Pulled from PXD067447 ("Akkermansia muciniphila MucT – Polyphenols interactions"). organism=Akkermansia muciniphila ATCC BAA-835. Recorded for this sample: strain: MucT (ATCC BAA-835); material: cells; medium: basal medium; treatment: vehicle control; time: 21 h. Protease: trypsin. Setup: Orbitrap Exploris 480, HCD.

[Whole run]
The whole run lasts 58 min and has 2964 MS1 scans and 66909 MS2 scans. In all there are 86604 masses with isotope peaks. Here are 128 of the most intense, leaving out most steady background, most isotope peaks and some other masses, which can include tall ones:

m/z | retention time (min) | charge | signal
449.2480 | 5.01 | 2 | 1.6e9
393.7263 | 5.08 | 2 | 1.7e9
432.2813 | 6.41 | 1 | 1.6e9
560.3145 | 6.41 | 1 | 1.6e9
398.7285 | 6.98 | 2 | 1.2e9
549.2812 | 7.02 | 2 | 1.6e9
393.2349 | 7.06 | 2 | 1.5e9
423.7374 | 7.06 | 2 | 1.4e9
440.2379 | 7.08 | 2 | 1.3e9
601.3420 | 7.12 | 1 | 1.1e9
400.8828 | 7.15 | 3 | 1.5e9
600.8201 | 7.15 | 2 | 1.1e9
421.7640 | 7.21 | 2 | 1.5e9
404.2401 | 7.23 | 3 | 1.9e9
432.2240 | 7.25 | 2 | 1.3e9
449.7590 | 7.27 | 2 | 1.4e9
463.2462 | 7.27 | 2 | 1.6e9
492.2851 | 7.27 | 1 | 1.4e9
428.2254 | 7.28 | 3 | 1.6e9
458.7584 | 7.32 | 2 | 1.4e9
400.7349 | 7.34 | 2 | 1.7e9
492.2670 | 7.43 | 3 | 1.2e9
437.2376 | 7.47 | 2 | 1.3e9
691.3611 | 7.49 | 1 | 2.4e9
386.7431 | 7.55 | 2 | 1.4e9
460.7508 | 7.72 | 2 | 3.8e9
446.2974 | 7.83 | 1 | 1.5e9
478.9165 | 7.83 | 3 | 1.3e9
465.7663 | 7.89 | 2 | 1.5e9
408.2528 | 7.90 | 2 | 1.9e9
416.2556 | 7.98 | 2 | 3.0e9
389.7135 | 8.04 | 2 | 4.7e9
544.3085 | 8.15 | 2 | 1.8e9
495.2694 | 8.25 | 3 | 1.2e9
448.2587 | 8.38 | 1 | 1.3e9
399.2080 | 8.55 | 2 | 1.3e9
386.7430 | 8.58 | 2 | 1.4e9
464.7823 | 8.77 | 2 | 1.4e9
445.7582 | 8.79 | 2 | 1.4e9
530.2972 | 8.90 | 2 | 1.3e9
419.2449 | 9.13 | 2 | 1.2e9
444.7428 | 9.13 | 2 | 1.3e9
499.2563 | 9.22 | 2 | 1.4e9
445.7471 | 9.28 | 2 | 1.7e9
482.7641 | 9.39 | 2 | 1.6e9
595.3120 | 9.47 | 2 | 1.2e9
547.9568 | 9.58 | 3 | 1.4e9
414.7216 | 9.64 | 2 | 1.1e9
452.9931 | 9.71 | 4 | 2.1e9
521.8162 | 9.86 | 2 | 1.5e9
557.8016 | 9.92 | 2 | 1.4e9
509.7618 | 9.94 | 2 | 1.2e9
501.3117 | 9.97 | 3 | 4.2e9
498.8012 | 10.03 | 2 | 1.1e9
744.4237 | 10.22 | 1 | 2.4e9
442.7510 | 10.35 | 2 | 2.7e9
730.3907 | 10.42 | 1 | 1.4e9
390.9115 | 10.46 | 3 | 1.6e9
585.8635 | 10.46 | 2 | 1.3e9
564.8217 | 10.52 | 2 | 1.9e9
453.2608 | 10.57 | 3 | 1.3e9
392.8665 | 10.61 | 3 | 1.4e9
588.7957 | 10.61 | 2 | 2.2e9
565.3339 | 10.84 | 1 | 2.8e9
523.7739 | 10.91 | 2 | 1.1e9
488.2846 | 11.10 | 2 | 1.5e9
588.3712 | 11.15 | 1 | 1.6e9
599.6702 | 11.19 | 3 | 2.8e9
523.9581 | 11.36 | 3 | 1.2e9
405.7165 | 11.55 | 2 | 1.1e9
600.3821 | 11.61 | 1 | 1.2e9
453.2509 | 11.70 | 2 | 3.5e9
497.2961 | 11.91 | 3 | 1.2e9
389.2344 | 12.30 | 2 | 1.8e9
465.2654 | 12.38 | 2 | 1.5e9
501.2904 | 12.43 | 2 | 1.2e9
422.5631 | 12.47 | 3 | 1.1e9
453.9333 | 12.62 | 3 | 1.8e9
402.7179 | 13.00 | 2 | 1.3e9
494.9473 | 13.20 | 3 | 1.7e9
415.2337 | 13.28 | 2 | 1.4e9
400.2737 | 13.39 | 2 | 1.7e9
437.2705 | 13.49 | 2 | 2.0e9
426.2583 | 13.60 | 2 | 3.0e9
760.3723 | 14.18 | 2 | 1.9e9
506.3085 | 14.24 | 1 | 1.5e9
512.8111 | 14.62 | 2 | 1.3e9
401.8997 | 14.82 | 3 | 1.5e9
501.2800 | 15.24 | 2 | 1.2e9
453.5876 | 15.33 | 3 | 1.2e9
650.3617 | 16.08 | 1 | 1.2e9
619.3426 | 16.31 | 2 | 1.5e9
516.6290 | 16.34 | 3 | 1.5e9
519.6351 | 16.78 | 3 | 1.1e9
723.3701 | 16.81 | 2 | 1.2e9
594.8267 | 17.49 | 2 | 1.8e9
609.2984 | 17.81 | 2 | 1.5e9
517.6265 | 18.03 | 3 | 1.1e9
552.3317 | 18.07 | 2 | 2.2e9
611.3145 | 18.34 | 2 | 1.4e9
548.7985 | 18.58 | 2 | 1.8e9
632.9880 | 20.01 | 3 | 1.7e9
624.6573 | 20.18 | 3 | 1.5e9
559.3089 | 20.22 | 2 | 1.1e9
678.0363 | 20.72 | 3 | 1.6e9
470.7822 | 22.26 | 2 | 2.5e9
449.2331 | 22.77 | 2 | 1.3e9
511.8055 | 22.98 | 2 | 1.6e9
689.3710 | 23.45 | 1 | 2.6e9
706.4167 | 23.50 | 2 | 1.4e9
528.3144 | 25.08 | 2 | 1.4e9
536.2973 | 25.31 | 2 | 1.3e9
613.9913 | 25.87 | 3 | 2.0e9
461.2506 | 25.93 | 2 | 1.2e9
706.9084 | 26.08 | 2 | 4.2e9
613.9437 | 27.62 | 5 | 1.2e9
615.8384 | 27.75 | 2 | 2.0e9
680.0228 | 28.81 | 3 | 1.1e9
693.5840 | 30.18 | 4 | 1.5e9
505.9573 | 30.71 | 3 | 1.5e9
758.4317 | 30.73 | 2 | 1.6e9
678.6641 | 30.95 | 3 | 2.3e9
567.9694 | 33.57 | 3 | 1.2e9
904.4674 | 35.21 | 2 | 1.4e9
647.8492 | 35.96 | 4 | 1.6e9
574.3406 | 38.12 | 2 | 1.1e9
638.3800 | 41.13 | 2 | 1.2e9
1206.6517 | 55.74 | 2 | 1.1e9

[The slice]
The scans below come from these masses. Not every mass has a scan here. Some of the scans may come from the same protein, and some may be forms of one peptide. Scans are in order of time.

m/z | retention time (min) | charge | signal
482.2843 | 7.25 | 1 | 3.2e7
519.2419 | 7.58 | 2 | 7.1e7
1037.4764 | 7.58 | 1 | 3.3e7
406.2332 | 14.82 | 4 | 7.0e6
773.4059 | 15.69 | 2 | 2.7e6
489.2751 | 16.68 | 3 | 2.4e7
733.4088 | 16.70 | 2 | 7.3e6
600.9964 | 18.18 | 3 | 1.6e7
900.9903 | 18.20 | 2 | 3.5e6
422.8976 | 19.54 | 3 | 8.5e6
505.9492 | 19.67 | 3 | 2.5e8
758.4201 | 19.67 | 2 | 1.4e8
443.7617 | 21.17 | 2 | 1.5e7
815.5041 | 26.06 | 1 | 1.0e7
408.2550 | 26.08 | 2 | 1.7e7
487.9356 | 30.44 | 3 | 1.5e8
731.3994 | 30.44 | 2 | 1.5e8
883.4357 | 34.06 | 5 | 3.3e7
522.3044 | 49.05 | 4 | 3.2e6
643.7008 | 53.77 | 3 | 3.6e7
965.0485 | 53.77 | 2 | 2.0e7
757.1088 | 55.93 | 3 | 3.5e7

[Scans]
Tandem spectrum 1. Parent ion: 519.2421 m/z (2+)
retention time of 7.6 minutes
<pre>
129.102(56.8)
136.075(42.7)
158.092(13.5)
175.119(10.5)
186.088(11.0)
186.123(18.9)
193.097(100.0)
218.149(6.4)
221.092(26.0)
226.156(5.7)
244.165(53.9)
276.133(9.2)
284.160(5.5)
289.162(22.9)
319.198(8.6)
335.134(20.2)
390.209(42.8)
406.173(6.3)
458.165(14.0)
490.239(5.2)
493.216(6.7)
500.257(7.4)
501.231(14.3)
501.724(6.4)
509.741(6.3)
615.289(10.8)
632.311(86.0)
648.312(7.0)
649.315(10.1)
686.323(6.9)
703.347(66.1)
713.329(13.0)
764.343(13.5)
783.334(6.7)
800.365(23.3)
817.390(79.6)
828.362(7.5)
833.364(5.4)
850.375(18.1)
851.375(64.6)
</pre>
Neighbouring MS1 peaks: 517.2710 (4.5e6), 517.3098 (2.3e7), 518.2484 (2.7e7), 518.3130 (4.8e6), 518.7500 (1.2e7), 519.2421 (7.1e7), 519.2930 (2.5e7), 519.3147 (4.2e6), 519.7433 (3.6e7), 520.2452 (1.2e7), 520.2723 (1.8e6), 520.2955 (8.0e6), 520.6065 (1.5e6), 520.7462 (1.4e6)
Peptide: GYNANQTGGR
Reliability: near certain, 99%
Source protein: Transcription termination factor Rho (rho, B2UR37)
Ion assignments:
y1+	175.119
y3+	289.162
y4+	390.209
y6+	632.311
y7+	703.347
y8+	817.390
b2+	221.092
b3+	335.134
b4+	406.173
y1-NH3+	158.092
y5-H2O+	500.257
y6-NH3+	615.289
y7-NH3+	686.323
y8-NH3+	800.365
a2+	193.097
int(NA)	186.088
immonium Y	136.075

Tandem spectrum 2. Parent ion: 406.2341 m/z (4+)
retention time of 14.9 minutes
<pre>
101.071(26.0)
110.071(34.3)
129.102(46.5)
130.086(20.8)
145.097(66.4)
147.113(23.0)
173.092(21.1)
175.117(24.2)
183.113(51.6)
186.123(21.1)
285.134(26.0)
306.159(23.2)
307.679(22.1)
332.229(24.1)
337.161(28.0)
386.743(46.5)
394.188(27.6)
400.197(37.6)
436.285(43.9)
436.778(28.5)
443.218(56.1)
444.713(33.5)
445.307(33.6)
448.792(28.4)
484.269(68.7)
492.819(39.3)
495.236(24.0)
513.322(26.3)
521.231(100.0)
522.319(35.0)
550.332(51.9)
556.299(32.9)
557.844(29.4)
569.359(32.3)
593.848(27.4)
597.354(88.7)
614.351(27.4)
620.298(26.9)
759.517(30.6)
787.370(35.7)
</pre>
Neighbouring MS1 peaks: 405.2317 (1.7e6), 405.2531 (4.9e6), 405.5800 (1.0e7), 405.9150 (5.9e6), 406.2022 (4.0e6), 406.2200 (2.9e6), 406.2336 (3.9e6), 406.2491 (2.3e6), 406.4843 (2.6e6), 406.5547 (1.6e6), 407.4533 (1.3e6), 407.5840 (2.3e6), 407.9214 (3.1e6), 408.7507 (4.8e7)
Peptide: HAQVSDLVIERAKR
Reliability: near certain, 99%
Source protein: Transcription termination factor Rho (rho, B2UR37)
Ion assignments:
y1+	175.117
y6++	386.743
y8++	492.819
y9++	550.332
y10++	593.848
b3+	337.161
y4-NH3+	513.322
immonium Q	101.071
immonium H	110.071

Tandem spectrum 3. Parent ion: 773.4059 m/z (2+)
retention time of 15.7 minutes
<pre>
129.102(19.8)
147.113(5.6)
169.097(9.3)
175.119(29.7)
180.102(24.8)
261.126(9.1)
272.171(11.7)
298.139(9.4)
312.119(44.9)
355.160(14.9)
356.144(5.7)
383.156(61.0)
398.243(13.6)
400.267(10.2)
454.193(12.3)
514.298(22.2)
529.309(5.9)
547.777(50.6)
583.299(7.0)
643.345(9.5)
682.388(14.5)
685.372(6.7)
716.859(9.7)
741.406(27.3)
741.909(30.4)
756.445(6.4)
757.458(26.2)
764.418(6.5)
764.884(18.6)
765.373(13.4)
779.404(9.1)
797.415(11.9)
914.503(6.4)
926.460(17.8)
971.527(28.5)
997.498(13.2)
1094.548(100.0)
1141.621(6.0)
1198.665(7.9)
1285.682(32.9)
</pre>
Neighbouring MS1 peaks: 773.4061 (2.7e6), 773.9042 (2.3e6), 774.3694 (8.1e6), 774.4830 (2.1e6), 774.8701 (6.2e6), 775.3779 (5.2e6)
Peptide: IM(ox)SGGLGSNALEKPR
Reliability: near certain, 99%
Source protein: Transcription termination factor Rho (rho, B2UR37)
Ion assignments:
y1+	175.119
y2+	272.171
y3+	400.267
y4+	529.309
y8+	914.503
y9+	971.527
y11+	1141.621
y12+	1198.665
y13+	1285.682
y13++	643.345
y14++	716.859
b2+	261.126
precursor-CH4SO++	741.406
precursor-NH3++	764.884
precursor-CH4SO++ iso1	741.909

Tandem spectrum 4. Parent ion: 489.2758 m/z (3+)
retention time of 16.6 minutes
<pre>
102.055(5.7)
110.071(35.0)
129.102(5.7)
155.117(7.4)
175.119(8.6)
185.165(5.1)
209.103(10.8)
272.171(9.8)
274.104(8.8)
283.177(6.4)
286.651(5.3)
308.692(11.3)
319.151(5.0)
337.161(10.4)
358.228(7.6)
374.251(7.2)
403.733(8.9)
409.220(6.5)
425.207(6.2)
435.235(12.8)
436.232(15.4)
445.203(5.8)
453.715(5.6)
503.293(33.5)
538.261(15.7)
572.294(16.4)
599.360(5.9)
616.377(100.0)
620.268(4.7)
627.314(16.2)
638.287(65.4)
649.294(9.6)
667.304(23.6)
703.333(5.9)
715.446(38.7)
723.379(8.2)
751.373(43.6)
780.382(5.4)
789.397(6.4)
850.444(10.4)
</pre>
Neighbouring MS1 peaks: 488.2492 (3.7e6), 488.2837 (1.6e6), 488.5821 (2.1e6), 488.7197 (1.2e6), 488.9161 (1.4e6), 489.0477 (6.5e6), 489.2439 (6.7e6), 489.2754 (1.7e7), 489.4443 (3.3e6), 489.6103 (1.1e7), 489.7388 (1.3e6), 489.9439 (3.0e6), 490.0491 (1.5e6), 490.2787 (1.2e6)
Peptide: HAQVSDLVIERAK
Reliability: near certain, 99%
Source protein: Transcription termination factor Rho (rho, B2UR37)
Ion assignments:
y3+	374.251
y4+	503.293
y5+	616.377
y5++	308.692
y6+	715.446
y6++	358.228
b2+	209.103
b3+	337.161
b4+	436.232
b6+	638.287
b7+	751.373
b8+	850.444
y1-H2O+	129.102
b3-H2O+	319.151
a7+	723.379
immonium E	102.055
immonium H	110.071

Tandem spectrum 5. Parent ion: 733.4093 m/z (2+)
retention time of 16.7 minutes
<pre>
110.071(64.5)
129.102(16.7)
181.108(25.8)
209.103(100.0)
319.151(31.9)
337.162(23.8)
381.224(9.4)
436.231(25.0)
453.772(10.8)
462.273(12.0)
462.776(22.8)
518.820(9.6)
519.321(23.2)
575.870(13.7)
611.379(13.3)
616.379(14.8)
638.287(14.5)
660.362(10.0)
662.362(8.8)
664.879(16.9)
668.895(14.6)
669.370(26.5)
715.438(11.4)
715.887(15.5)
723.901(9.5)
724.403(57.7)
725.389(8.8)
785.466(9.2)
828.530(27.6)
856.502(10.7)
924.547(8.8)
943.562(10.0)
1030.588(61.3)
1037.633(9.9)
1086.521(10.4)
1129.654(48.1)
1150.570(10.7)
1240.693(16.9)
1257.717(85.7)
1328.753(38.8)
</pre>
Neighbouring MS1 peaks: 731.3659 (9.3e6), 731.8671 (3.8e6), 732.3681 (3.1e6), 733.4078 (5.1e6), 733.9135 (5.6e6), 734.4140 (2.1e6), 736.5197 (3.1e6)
Same neutral mass as scan 4, in a different charge state and at about the same time. Recurring here: scan 4's b2+, b3+, b4+, b6+, y5+ and y6+.
Peptide: HAQVSDLVIERAK
Reliability: near certain, 99%
Source protein: Transcription termination factor Rho (rho, B2UR37)
Ion assignments:
y5+	616.379
y6+	715.438
y7+	828.530
y8+	943.562
y9+	1030.588
y10+	1129.654
y11+	1257.717
y12+	1328.753
y12++	664.879
b2+	209.103
b3+	337.162
b4+	436.231
b6+	638.287
b12++	660.362
y1-H2O+	129.102
y11-NH3+	1240.693
b3-H2O+	319.151
a2+	181.108
precursor-H2O++	724.403
immonium H	110.071

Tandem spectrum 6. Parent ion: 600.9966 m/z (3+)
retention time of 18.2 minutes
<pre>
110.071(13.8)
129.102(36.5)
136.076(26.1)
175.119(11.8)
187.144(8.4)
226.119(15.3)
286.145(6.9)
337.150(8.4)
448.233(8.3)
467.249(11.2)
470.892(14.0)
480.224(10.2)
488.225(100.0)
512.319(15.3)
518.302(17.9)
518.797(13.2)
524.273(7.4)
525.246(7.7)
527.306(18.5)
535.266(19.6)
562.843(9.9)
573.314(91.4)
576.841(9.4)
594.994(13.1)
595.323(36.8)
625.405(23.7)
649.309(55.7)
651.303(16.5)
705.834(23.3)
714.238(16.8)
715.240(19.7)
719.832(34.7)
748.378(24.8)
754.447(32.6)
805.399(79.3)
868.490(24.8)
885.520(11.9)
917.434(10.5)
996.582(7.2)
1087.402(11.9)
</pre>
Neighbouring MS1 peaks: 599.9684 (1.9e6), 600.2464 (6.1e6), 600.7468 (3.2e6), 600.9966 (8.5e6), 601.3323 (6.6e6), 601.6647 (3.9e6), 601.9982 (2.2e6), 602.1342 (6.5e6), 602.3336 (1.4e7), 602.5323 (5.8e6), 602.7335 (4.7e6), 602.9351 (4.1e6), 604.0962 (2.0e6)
Peptide: ERLLLENKGVNSAAMR
Reliability: near certain, 99%
Source protein: Transcription termination factor Rho (rho, B2UR37)
Ion assignments:
y1+	175.119
y4+	448.233
y5+	535.266
y6+	649.309
y7+	748.378
y8+	805.399
y9++	467.249
y10++	524.273
b4+	512.319
b5+	625.405
b6+	754.447
b7+	868.490
b8+	996.582
b9++	527.306
b10++	576.841
b9-H2O++	518.302
b9-NH3++	518.797
precursor-H2O+++	594.994
precursor-NH3+++	595.323

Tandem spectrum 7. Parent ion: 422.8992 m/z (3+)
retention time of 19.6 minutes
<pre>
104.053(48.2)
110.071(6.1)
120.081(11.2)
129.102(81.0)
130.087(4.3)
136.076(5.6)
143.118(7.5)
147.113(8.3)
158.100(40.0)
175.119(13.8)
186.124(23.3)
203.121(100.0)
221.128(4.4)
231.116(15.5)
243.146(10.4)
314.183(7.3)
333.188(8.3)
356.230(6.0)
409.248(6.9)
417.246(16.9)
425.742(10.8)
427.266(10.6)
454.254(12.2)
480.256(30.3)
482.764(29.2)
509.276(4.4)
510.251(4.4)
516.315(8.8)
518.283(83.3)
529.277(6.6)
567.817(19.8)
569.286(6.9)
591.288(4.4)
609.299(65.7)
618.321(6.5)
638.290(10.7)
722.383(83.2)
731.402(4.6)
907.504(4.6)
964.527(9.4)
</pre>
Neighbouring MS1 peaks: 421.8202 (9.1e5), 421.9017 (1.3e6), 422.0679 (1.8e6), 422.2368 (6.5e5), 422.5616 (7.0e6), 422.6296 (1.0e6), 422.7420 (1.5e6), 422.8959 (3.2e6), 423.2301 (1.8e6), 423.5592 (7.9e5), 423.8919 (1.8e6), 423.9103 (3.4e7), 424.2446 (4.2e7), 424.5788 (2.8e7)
Peptide: MVAGGKLEFTGR isolated at M+1
Reliability: very likely, 90%
Ion assignments:
y1+	175.119
y3+	333.188
y4+	480.256
y5+	609.299
y6+	722.383
y7++	425.742
y8+	907.504
y8++	454.254
y9+	964.527
y9++	482.764
y10++	518.283
y11++	567.817
b2+	231.116
y5-H2O+	591.288
y10-H2O++	509.276
a2+	203.121
int(GK)	186.124
int(GGK)	243.146
int(AGGK)	314.183
int(GGKL)	356.230
immonium M	104.053
immonium F	120.081

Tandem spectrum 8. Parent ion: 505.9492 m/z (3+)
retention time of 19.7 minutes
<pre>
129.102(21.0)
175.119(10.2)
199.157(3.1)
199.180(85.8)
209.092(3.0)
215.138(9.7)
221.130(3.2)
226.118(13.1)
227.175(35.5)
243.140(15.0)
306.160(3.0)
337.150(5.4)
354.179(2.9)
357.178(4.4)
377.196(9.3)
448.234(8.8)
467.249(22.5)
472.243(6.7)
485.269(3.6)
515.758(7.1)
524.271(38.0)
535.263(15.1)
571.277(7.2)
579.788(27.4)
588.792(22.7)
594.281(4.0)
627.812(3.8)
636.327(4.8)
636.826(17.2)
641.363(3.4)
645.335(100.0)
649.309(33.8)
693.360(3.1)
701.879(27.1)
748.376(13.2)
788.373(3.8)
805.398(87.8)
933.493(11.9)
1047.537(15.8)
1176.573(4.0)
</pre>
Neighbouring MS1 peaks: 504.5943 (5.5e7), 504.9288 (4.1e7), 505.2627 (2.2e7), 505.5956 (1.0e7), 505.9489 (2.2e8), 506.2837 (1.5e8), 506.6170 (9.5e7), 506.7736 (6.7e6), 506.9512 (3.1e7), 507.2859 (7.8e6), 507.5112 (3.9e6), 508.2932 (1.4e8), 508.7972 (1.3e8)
Relative to scan 6, the neutral mass is about 285.14 Da lighter. Shared peaks include scan 6's y1+, y4+, y5+, y6+, y7+, y8+, y9++ and y10++. Moved by the same mass: scan 6's b4+ to 227.175 (b2+ here).
Peptide: LLLENKGVNSAAMR
Reliability: near certain, 99%
Source protein: Transcription termination factor Rho (rho, B2UR37)
Ion assignments:
y1+	175.119
y2+	306.160
y3+	377.196
y4+	448.234
y5+	535.263
y6+	649.309
y7+	748.376
y8+	805.398
y9+	933.493
y9++	467.249
y10+	1047.537
y10++	524.271
y11+	1176.573
y11++	588.792
y12++	645.335
y13++	701.879
b2+	227.175
y8-NH3+	788.373
y10-NH3++	515.758
y11-H2O++	579.788
y12-H2O++	636.327
y12-NH3++	636.826
y13-NH3++	693.360
a2+	199.180
int(LEN)	357.178
int(LENK)	485.269

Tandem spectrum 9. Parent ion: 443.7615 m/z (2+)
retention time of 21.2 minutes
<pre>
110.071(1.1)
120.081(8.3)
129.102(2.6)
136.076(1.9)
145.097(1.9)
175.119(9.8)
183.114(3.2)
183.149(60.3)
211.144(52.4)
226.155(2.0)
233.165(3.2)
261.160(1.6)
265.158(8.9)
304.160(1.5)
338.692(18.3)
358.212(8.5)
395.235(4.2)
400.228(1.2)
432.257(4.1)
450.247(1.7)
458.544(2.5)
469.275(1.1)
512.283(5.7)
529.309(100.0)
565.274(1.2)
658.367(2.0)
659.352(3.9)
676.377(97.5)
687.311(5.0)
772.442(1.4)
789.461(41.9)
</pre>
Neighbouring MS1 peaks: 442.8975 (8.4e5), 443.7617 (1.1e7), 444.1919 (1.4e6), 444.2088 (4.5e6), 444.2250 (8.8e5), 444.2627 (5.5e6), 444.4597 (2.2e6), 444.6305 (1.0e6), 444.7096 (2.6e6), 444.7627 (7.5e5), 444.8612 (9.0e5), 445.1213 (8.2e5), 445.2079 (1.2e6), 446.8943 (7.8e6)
Peptide: PLFPKER
Reliability: near certain, 99%
Source protein: Transcription termination factor Rho (rho, B2UR37)
Ion assignments:
y1+	175.119
y2+	304.160
y3+	432.257
y4+	529.309
y4++	265.158
y5+	676.377
y5++	338.692
y6+	789.461
y6++	395.235
b2+	211.144
b3+	358.212
y4-NH3+	512.283
y5-H2O+	658.367
y5-NH3+	659.352
y6-NH3+	772.442
a2+	183.149
int(PK)	226.155
int(LF-CO)	233.165
int(LF)	261.160
immonium F	120.081

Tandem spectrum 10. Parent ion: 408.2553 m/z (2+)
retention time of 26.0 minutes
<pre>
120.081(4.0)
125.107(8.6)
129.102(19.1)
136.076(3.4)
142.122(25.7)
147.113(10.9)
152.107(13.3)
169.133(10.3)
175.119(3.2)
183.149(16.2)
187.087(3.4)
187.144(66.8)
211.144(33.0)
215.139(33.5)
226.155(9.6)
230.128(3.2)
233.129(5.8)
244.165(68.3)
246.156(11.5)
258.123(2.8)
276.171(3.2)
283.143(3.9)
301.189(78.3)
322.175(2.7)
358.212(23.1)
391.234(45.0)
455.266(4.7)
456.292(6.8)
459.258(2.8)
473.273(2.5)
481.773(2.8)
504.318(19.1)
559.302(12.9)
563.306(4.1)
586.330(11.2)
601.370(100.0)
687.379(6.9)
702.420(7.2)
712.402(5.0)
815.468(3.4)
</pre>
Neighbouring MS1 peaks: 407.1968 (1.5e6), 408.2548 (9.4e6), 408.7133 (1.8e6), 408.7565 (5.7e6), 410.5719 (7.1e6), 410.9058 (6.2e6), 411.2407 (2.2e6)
Peptide: LTPLFPK
Reliability: near certain, 99%
Source protein: Transcription termination factor Rho (rho, B2UR37)
Ion assignments:
y1+	147.113
y2+	244.165
y3+	391.234
y4+	504.318
y5+	601.370
y5++	301.189
y6+	702.420
b2+	215.139
y1-H2O+	129.102
y2-H2O+	226.155
a2+	187.144
int(PL-CO)	183.149
int(PL)	211.144
int(PLF)	358.212
int(PLFP)	455.266
int(TPLF)	459.258
immonium F	120.081

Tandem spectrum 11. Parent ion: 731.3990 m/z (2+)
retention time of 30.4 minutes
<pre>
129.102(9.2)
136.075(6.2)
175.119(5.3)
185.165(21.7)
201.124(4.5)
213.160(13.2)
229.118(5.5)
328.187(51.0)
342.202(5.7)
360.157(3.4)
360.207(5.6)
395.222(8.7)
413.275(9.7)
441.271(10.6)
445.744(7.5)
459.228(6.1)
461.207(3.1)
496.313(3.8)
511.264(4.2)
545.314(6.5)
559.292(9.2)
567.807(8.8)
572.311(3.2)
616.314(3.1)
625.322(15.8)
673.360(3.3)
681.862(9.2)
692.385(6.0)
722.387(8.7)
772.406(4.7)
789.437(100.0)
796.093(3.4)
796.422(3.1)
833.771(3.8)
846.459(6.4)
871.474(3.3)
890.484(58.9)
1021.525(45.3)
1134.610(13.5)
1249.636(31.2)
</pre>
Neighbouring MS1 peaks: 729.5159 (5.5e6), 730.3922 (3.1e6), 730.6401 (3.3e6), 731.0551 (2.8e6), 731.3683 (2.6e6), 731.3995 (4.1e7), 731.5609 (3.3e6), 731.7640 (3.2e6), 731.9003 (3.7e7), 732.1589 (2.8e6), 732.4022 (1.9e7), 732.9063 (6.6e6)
Peptide: VLDLMTPFGKGQR
Reliability: near certain, 99%
Source protein: Transcription termination factor Rho (rho, B2UR37)
Ion assignments:
y1+	175.119
y5+	545.314
y6+	692.385
y7+	789.437
y7++	395.222
y8+	890.484
y8++	445.744
y9+	1021.525
y9++	511.264
y10+	1134.610
y10++	567.807
y11+	1249.636
y11++	625.322
y12++	681.862
b2+	213.160
b3+	328.187
b4+	441.271
b5+	572.311
b6+	673.360
y7-NH3+	772.406
y10-NH3++	559.292
y11-H2O++	616.314
a2+	185.165
a4+	413.275
precursor-H2O++	722.387
int(LD-CO)	201.124
int(LD)	229.118
int(LDL)	342.202
int(DLM)	360.157
int(DLMT)	461.207

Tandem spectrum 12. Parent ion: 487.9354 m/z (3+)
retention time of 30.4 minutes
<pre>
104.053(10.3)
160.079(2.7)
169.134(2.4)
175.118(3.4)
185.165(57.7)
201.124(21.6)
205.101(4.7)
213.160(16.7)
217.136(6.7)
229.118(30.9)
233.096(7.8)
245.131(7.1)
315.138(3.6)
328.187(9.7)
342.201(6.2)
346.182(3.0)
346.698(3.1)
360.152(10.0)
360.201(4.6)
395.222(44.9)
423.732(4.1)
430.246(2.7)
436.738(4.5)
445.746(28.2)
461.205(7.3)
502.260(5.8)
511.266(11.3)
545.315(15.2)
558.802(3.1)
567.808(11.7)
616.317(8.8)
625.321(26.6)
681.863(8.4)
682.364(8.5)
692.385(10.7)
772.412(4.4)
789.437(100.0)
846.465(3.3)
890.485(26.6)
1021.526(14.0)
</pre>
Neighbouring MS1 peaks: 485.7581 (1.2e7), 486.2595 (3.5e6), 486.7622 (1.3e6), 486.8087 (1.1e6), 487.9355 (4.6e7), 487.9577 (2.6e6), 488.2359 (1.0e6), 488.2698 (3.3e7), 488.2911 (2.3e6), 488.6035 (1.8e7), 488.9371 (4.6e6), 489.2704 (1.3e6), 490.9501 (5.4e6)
The same neutral mass as scan 11, in a different charge state and at about the same time. Shared peaks include scan 11's y7++, y8+, y8++, y9+, y9++, y10++, y11++ and y12++.
Peptide: VLDLMTPFGKGQR
Reliability: near certain, 99%
Source protein: Transcription termination factor Rho (rho, B2UR37)
Ion assignments:
y1+	175.118
y3+	360.201
y5+	545.315
y6+	692.385
y6++	346.698
y7+	789.437
y7++	395.222
y8+	890.485
y8++	445.746
y9+	1021.526
y9++	511.266
y10++	567.808
y11++	625.321
y12++	681.863
b2+	213.160
b3+	328.187
y7-NH3+	772.412
y8-H2O++	436.738
y9-H2O++	502.260
y10-H2O++	558.802
y11-H2O++	616.317
a2+	185.165
int(LD-CO)	201.124
int(MT-CO)	205.101
int(LM-CO)	217.136
int(LD)	229.118
int(MT)	233.096
int(LM)	245.131
int(LDL)	342.201
int(LMT)	346.182
int(PFGK)	430.246
int(DLMT)	461.205
immonium M	104.053
y12++ iso1	682.364

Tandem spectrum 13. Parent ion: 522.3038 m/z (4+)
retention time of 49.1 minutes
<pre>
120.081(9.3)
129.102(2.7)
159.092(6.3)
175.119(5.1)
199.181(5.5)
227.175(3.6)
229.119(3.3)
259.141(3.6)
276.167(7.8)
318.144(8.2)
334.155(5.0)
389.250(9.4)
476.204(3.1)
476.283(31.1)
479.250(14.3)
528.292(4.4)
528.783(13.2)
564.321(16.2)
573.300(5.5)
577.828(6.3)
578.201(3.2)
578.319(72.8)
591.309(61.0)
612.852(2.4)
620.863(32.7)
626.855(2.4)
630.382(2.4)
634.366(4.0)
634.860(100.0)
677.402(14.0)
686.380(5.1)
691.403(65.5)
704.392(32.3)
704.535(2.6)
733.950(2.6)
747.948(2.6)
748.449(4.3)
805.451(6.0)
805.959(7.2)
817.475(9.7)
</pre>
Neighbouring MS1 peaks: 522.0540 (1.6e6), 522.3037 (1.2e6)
Peptide: RLVEMGRDVVILLDSLTR isolated at M+1
Reliability: near certain, 99%
Source protein: Transcription termination factor Rho (rho, B2UR37)
Ion assignments:
y1+	175.119
y2+	276.167
y3+	389.250
y4+	476.283
y5+	591.309
y6+	704.392
y7+	817.475
b8++	479.250
b9++	528.783
b10++	578.319
b11++	634.860
b12++	691.403
b13++	747.948
b14++	805.451
y2-NH3+	259.141
y5-H2O+	573.300
y6-H2O+	686.380
int(IL-CO)	199.181
int(IL)	227.175
int(VE)	229.119
b13++ iso1	748.449
b14++ iso1	805.959

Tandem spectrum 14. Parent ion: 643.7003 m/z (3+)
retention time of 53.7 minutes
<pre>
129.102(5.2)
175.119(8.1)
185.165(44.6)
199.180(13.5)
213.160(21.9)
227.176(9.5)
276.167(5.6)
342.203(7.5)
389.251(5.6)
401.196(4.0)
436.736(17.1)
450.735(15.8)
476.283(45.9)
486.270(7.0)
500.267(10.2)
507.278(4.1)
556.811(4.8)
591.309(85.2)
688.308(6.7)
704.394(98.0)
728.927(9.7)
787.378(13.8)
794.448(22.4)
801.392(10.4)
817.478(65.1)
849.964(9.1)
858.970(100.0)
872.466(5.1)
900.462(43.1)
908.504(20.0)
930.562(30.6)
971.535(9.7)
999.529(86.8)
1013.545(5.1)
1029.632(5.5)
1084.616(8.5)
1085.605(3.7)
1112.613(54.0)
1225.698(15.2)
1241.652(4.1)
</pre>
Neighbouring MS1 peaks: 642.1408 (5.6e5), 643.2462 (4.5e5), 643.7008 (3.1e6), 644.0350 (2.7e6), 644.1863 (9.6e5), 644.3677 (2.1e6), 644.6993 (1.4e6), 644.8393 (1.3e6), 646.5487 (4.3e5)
Peptide: LVEMGRDVVILLDSLTR
Reliability: near certain, 99%
Source protein: Transcription termination factor Rho (rho, B2UR37)
Ion assignments:
y1+	175.119
y2+	276.167
y3+	389.251
y4+	476.283
y5+	591.309
y6+	704.394
y7+	817.478
y8+	930.562
y9+	1029.632
y13++	728.927
y14++	794.448
y15++	858.970
y16++	908.504
b2+	213.160
b3+	342.203
b7+	801.392
b7++	401.196
b8+	900.462
b8++	450.735
b9+	999.529
b9++	500.267
b10+	1112.613
b10++	556.811
b11+	1225.698
y15-H2O++	849.964
a2+	185.165
a8+	872.466
a9+	971.535
a10+	1084.616
int(IL-CO)	199.180
int(IL)	227.176

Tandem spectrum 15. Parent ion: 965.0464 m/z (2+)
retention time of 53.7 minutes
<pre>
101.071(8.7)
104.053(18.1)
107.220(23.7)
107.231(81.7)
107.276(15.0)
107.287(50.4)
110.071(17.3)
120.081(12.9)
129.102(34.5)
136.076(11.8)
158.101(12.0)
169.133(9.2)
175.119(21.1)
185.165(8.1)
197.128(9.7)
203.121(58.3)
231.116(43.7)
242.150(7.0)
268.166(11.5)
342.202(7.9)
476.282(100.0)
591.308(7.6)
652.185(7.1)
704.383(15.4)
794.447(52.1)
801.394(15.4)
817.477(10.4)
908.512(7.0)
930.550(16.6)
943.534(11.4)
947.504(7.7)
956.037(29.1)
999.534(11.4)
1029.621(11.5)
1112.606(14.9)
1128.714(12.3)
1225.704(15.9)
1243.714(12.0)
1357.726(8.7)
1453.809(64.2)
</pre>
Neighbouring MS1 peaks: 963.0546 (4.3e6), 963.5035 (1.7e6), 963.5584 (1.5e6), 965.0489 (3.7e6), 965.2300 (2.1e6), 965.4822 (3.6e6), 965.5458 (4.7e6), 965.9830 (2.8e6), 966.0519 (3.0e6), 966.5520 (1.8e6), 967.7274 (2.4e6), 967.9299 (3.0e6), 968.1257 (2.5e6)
The same neutral mass as scan 14, in a different charge state and at about the same time. Recurring here: scan 14's y4+, y5+, y6+, y7+, y8+, y9+, y14++ and y16++.
Peptide: LVEMGRDVVILLDSLTR
Reliability: near certain, 99%
Source protein: Transcription termination factor Rho (rho, B2UR37)
Ion assignments:
y1+	175.119
y4+	476.282
y5+	591.308
y6+	704.383
y7+	817.477
y8+	930.550
y9+	1029.621
y10+	1128.714
y11+	1243.714
y14++	794.447
y16++	908.512
b3+	342.202
b7+	801.394
b9+	999.534
b10+	1112.606
b11+	1225.704
b13+	1453.809
a2+	185.165
precursor-H2O++	956.037
immonium M	104.053

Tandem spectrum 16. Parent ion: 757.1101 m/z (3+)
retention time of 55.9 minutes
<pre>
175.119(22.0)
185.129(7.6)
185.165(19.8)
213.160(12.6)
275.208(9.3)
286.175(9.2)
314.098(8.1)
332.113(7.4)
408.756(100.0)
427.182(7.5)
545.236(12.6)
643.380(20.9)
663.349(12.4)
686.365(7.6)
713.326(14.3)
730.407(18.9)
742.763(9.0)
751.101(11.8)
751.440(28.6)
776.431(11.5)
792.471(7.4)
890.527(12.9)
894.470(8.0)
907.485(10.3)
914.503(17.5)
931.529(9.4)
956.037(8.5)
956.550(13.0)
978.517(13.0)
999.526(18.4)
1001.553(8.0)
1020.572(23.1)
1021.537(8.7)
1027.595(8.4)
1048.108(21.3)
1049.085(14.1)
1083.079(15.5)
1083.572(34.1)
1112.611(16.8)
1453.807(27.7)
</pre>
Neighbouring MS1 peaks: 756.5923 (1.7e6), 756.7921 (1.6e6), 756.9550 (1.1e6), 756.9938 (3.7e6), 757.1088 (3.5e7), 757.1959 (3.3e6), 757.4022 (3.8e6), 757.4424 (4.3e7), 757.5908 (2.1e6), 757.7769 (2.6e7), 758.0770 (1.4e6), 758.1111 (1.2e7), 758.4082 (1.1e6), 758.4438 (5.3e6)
Against scan 14, this peptide measures about 340.23 Da heavier. Recurring here: that scan's b2+, b9+, b10+ and y1+. Shifted by that mass: that scan's y5+ to 931.529 (y8+ here).
Peptide: LVEMGRDVVILLDSLTRLAR
Reliability: very likely, 90%
Source protein: Transcription termination factor Rho (rho, B2UR37)
Ion assignments:
y1+	175.119
y7++	408.756
y8+	931.529
y14++	792.471
b2+	213.160
b6+	686.365
b9+	999.526
b10+	1112.611
b13+	1453.807
b17++	956.037
b19++	1048.108
y8-NH3+	914.503
y9-NH3+	1027.595
y16-NH3++	890.527
y18-NH3++	1020.572
a2+	185.165
precursor-H2O+++	751.101
precursor-H2O+++ iso1	751.440
Looks chimeric with: AITPVPGGVGPMTIAMLMANTVK (3+, m/z 757.08): b2+ 185.129, b3+ 286.175, y6+ 663.349, y7+ 776.431, y9+ 978.517

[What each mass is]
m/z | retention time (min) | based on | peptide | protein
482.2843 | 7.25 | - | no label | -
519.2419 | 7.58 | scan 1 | GYNANQTGGR | rho
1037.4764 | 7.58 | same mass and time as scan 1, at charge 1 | GYNANQTGGR | rho
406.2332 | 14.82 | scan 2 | HAQVSDLVIERAKR | rho
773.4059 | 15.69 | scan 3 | IM(ox)SGGLGSNALEKPR | rho
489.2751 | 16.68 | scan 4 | HAQVSDLVIERAK | rho
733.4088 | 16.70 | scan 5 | HAQVSDLVIERAK | rho
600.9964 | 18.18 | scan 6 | ERLLLENKGVNSAAMR | rho
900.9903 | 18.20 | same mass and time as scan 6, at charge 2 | ERLLLENKGVNSAAMR | rho
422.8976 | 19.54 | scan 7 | MVAGGKLEFTGR isolated at M+1 | -
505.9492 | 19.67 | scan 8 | LLLENKGVNSAAMR | rho
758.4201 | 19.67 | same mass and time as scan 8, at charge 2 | LLLENKGVNSAAMR | rho
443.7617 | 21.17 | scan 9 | PLFPKER | rho
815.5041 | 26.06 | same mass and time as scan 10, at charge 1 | LTPLFPK | rho
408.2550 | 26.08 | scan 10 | LTPLFPK | rho
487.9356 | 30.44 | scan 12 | VLDLMTPFGKGQR | rho
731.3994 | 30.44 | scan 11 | VLDLMTPFGKGQR | rho
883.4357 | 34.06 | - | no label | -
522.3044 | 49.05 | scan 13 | RLVEMGRDVVILLDSLTR isolated at M+1 | rho
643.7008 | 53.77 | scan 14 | LVEMGRDVVILLDSLTR | rho
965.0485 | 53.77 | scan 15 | LVEMGRDVVILLDSLTR | rho
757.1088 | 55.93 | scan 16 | LVEMGRDVVILLDSLTRLAR | rho

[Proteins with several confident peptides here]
- Scans 1, 2, 3, 4, 5, 6, 8, 9, 10, 11, 12, 13, 14, 15 and 16: 12 peptides of Transcription termination factor Rho (rho, B2UR37). These scans cover residues 195-230 and 296-354 of its 474 residues.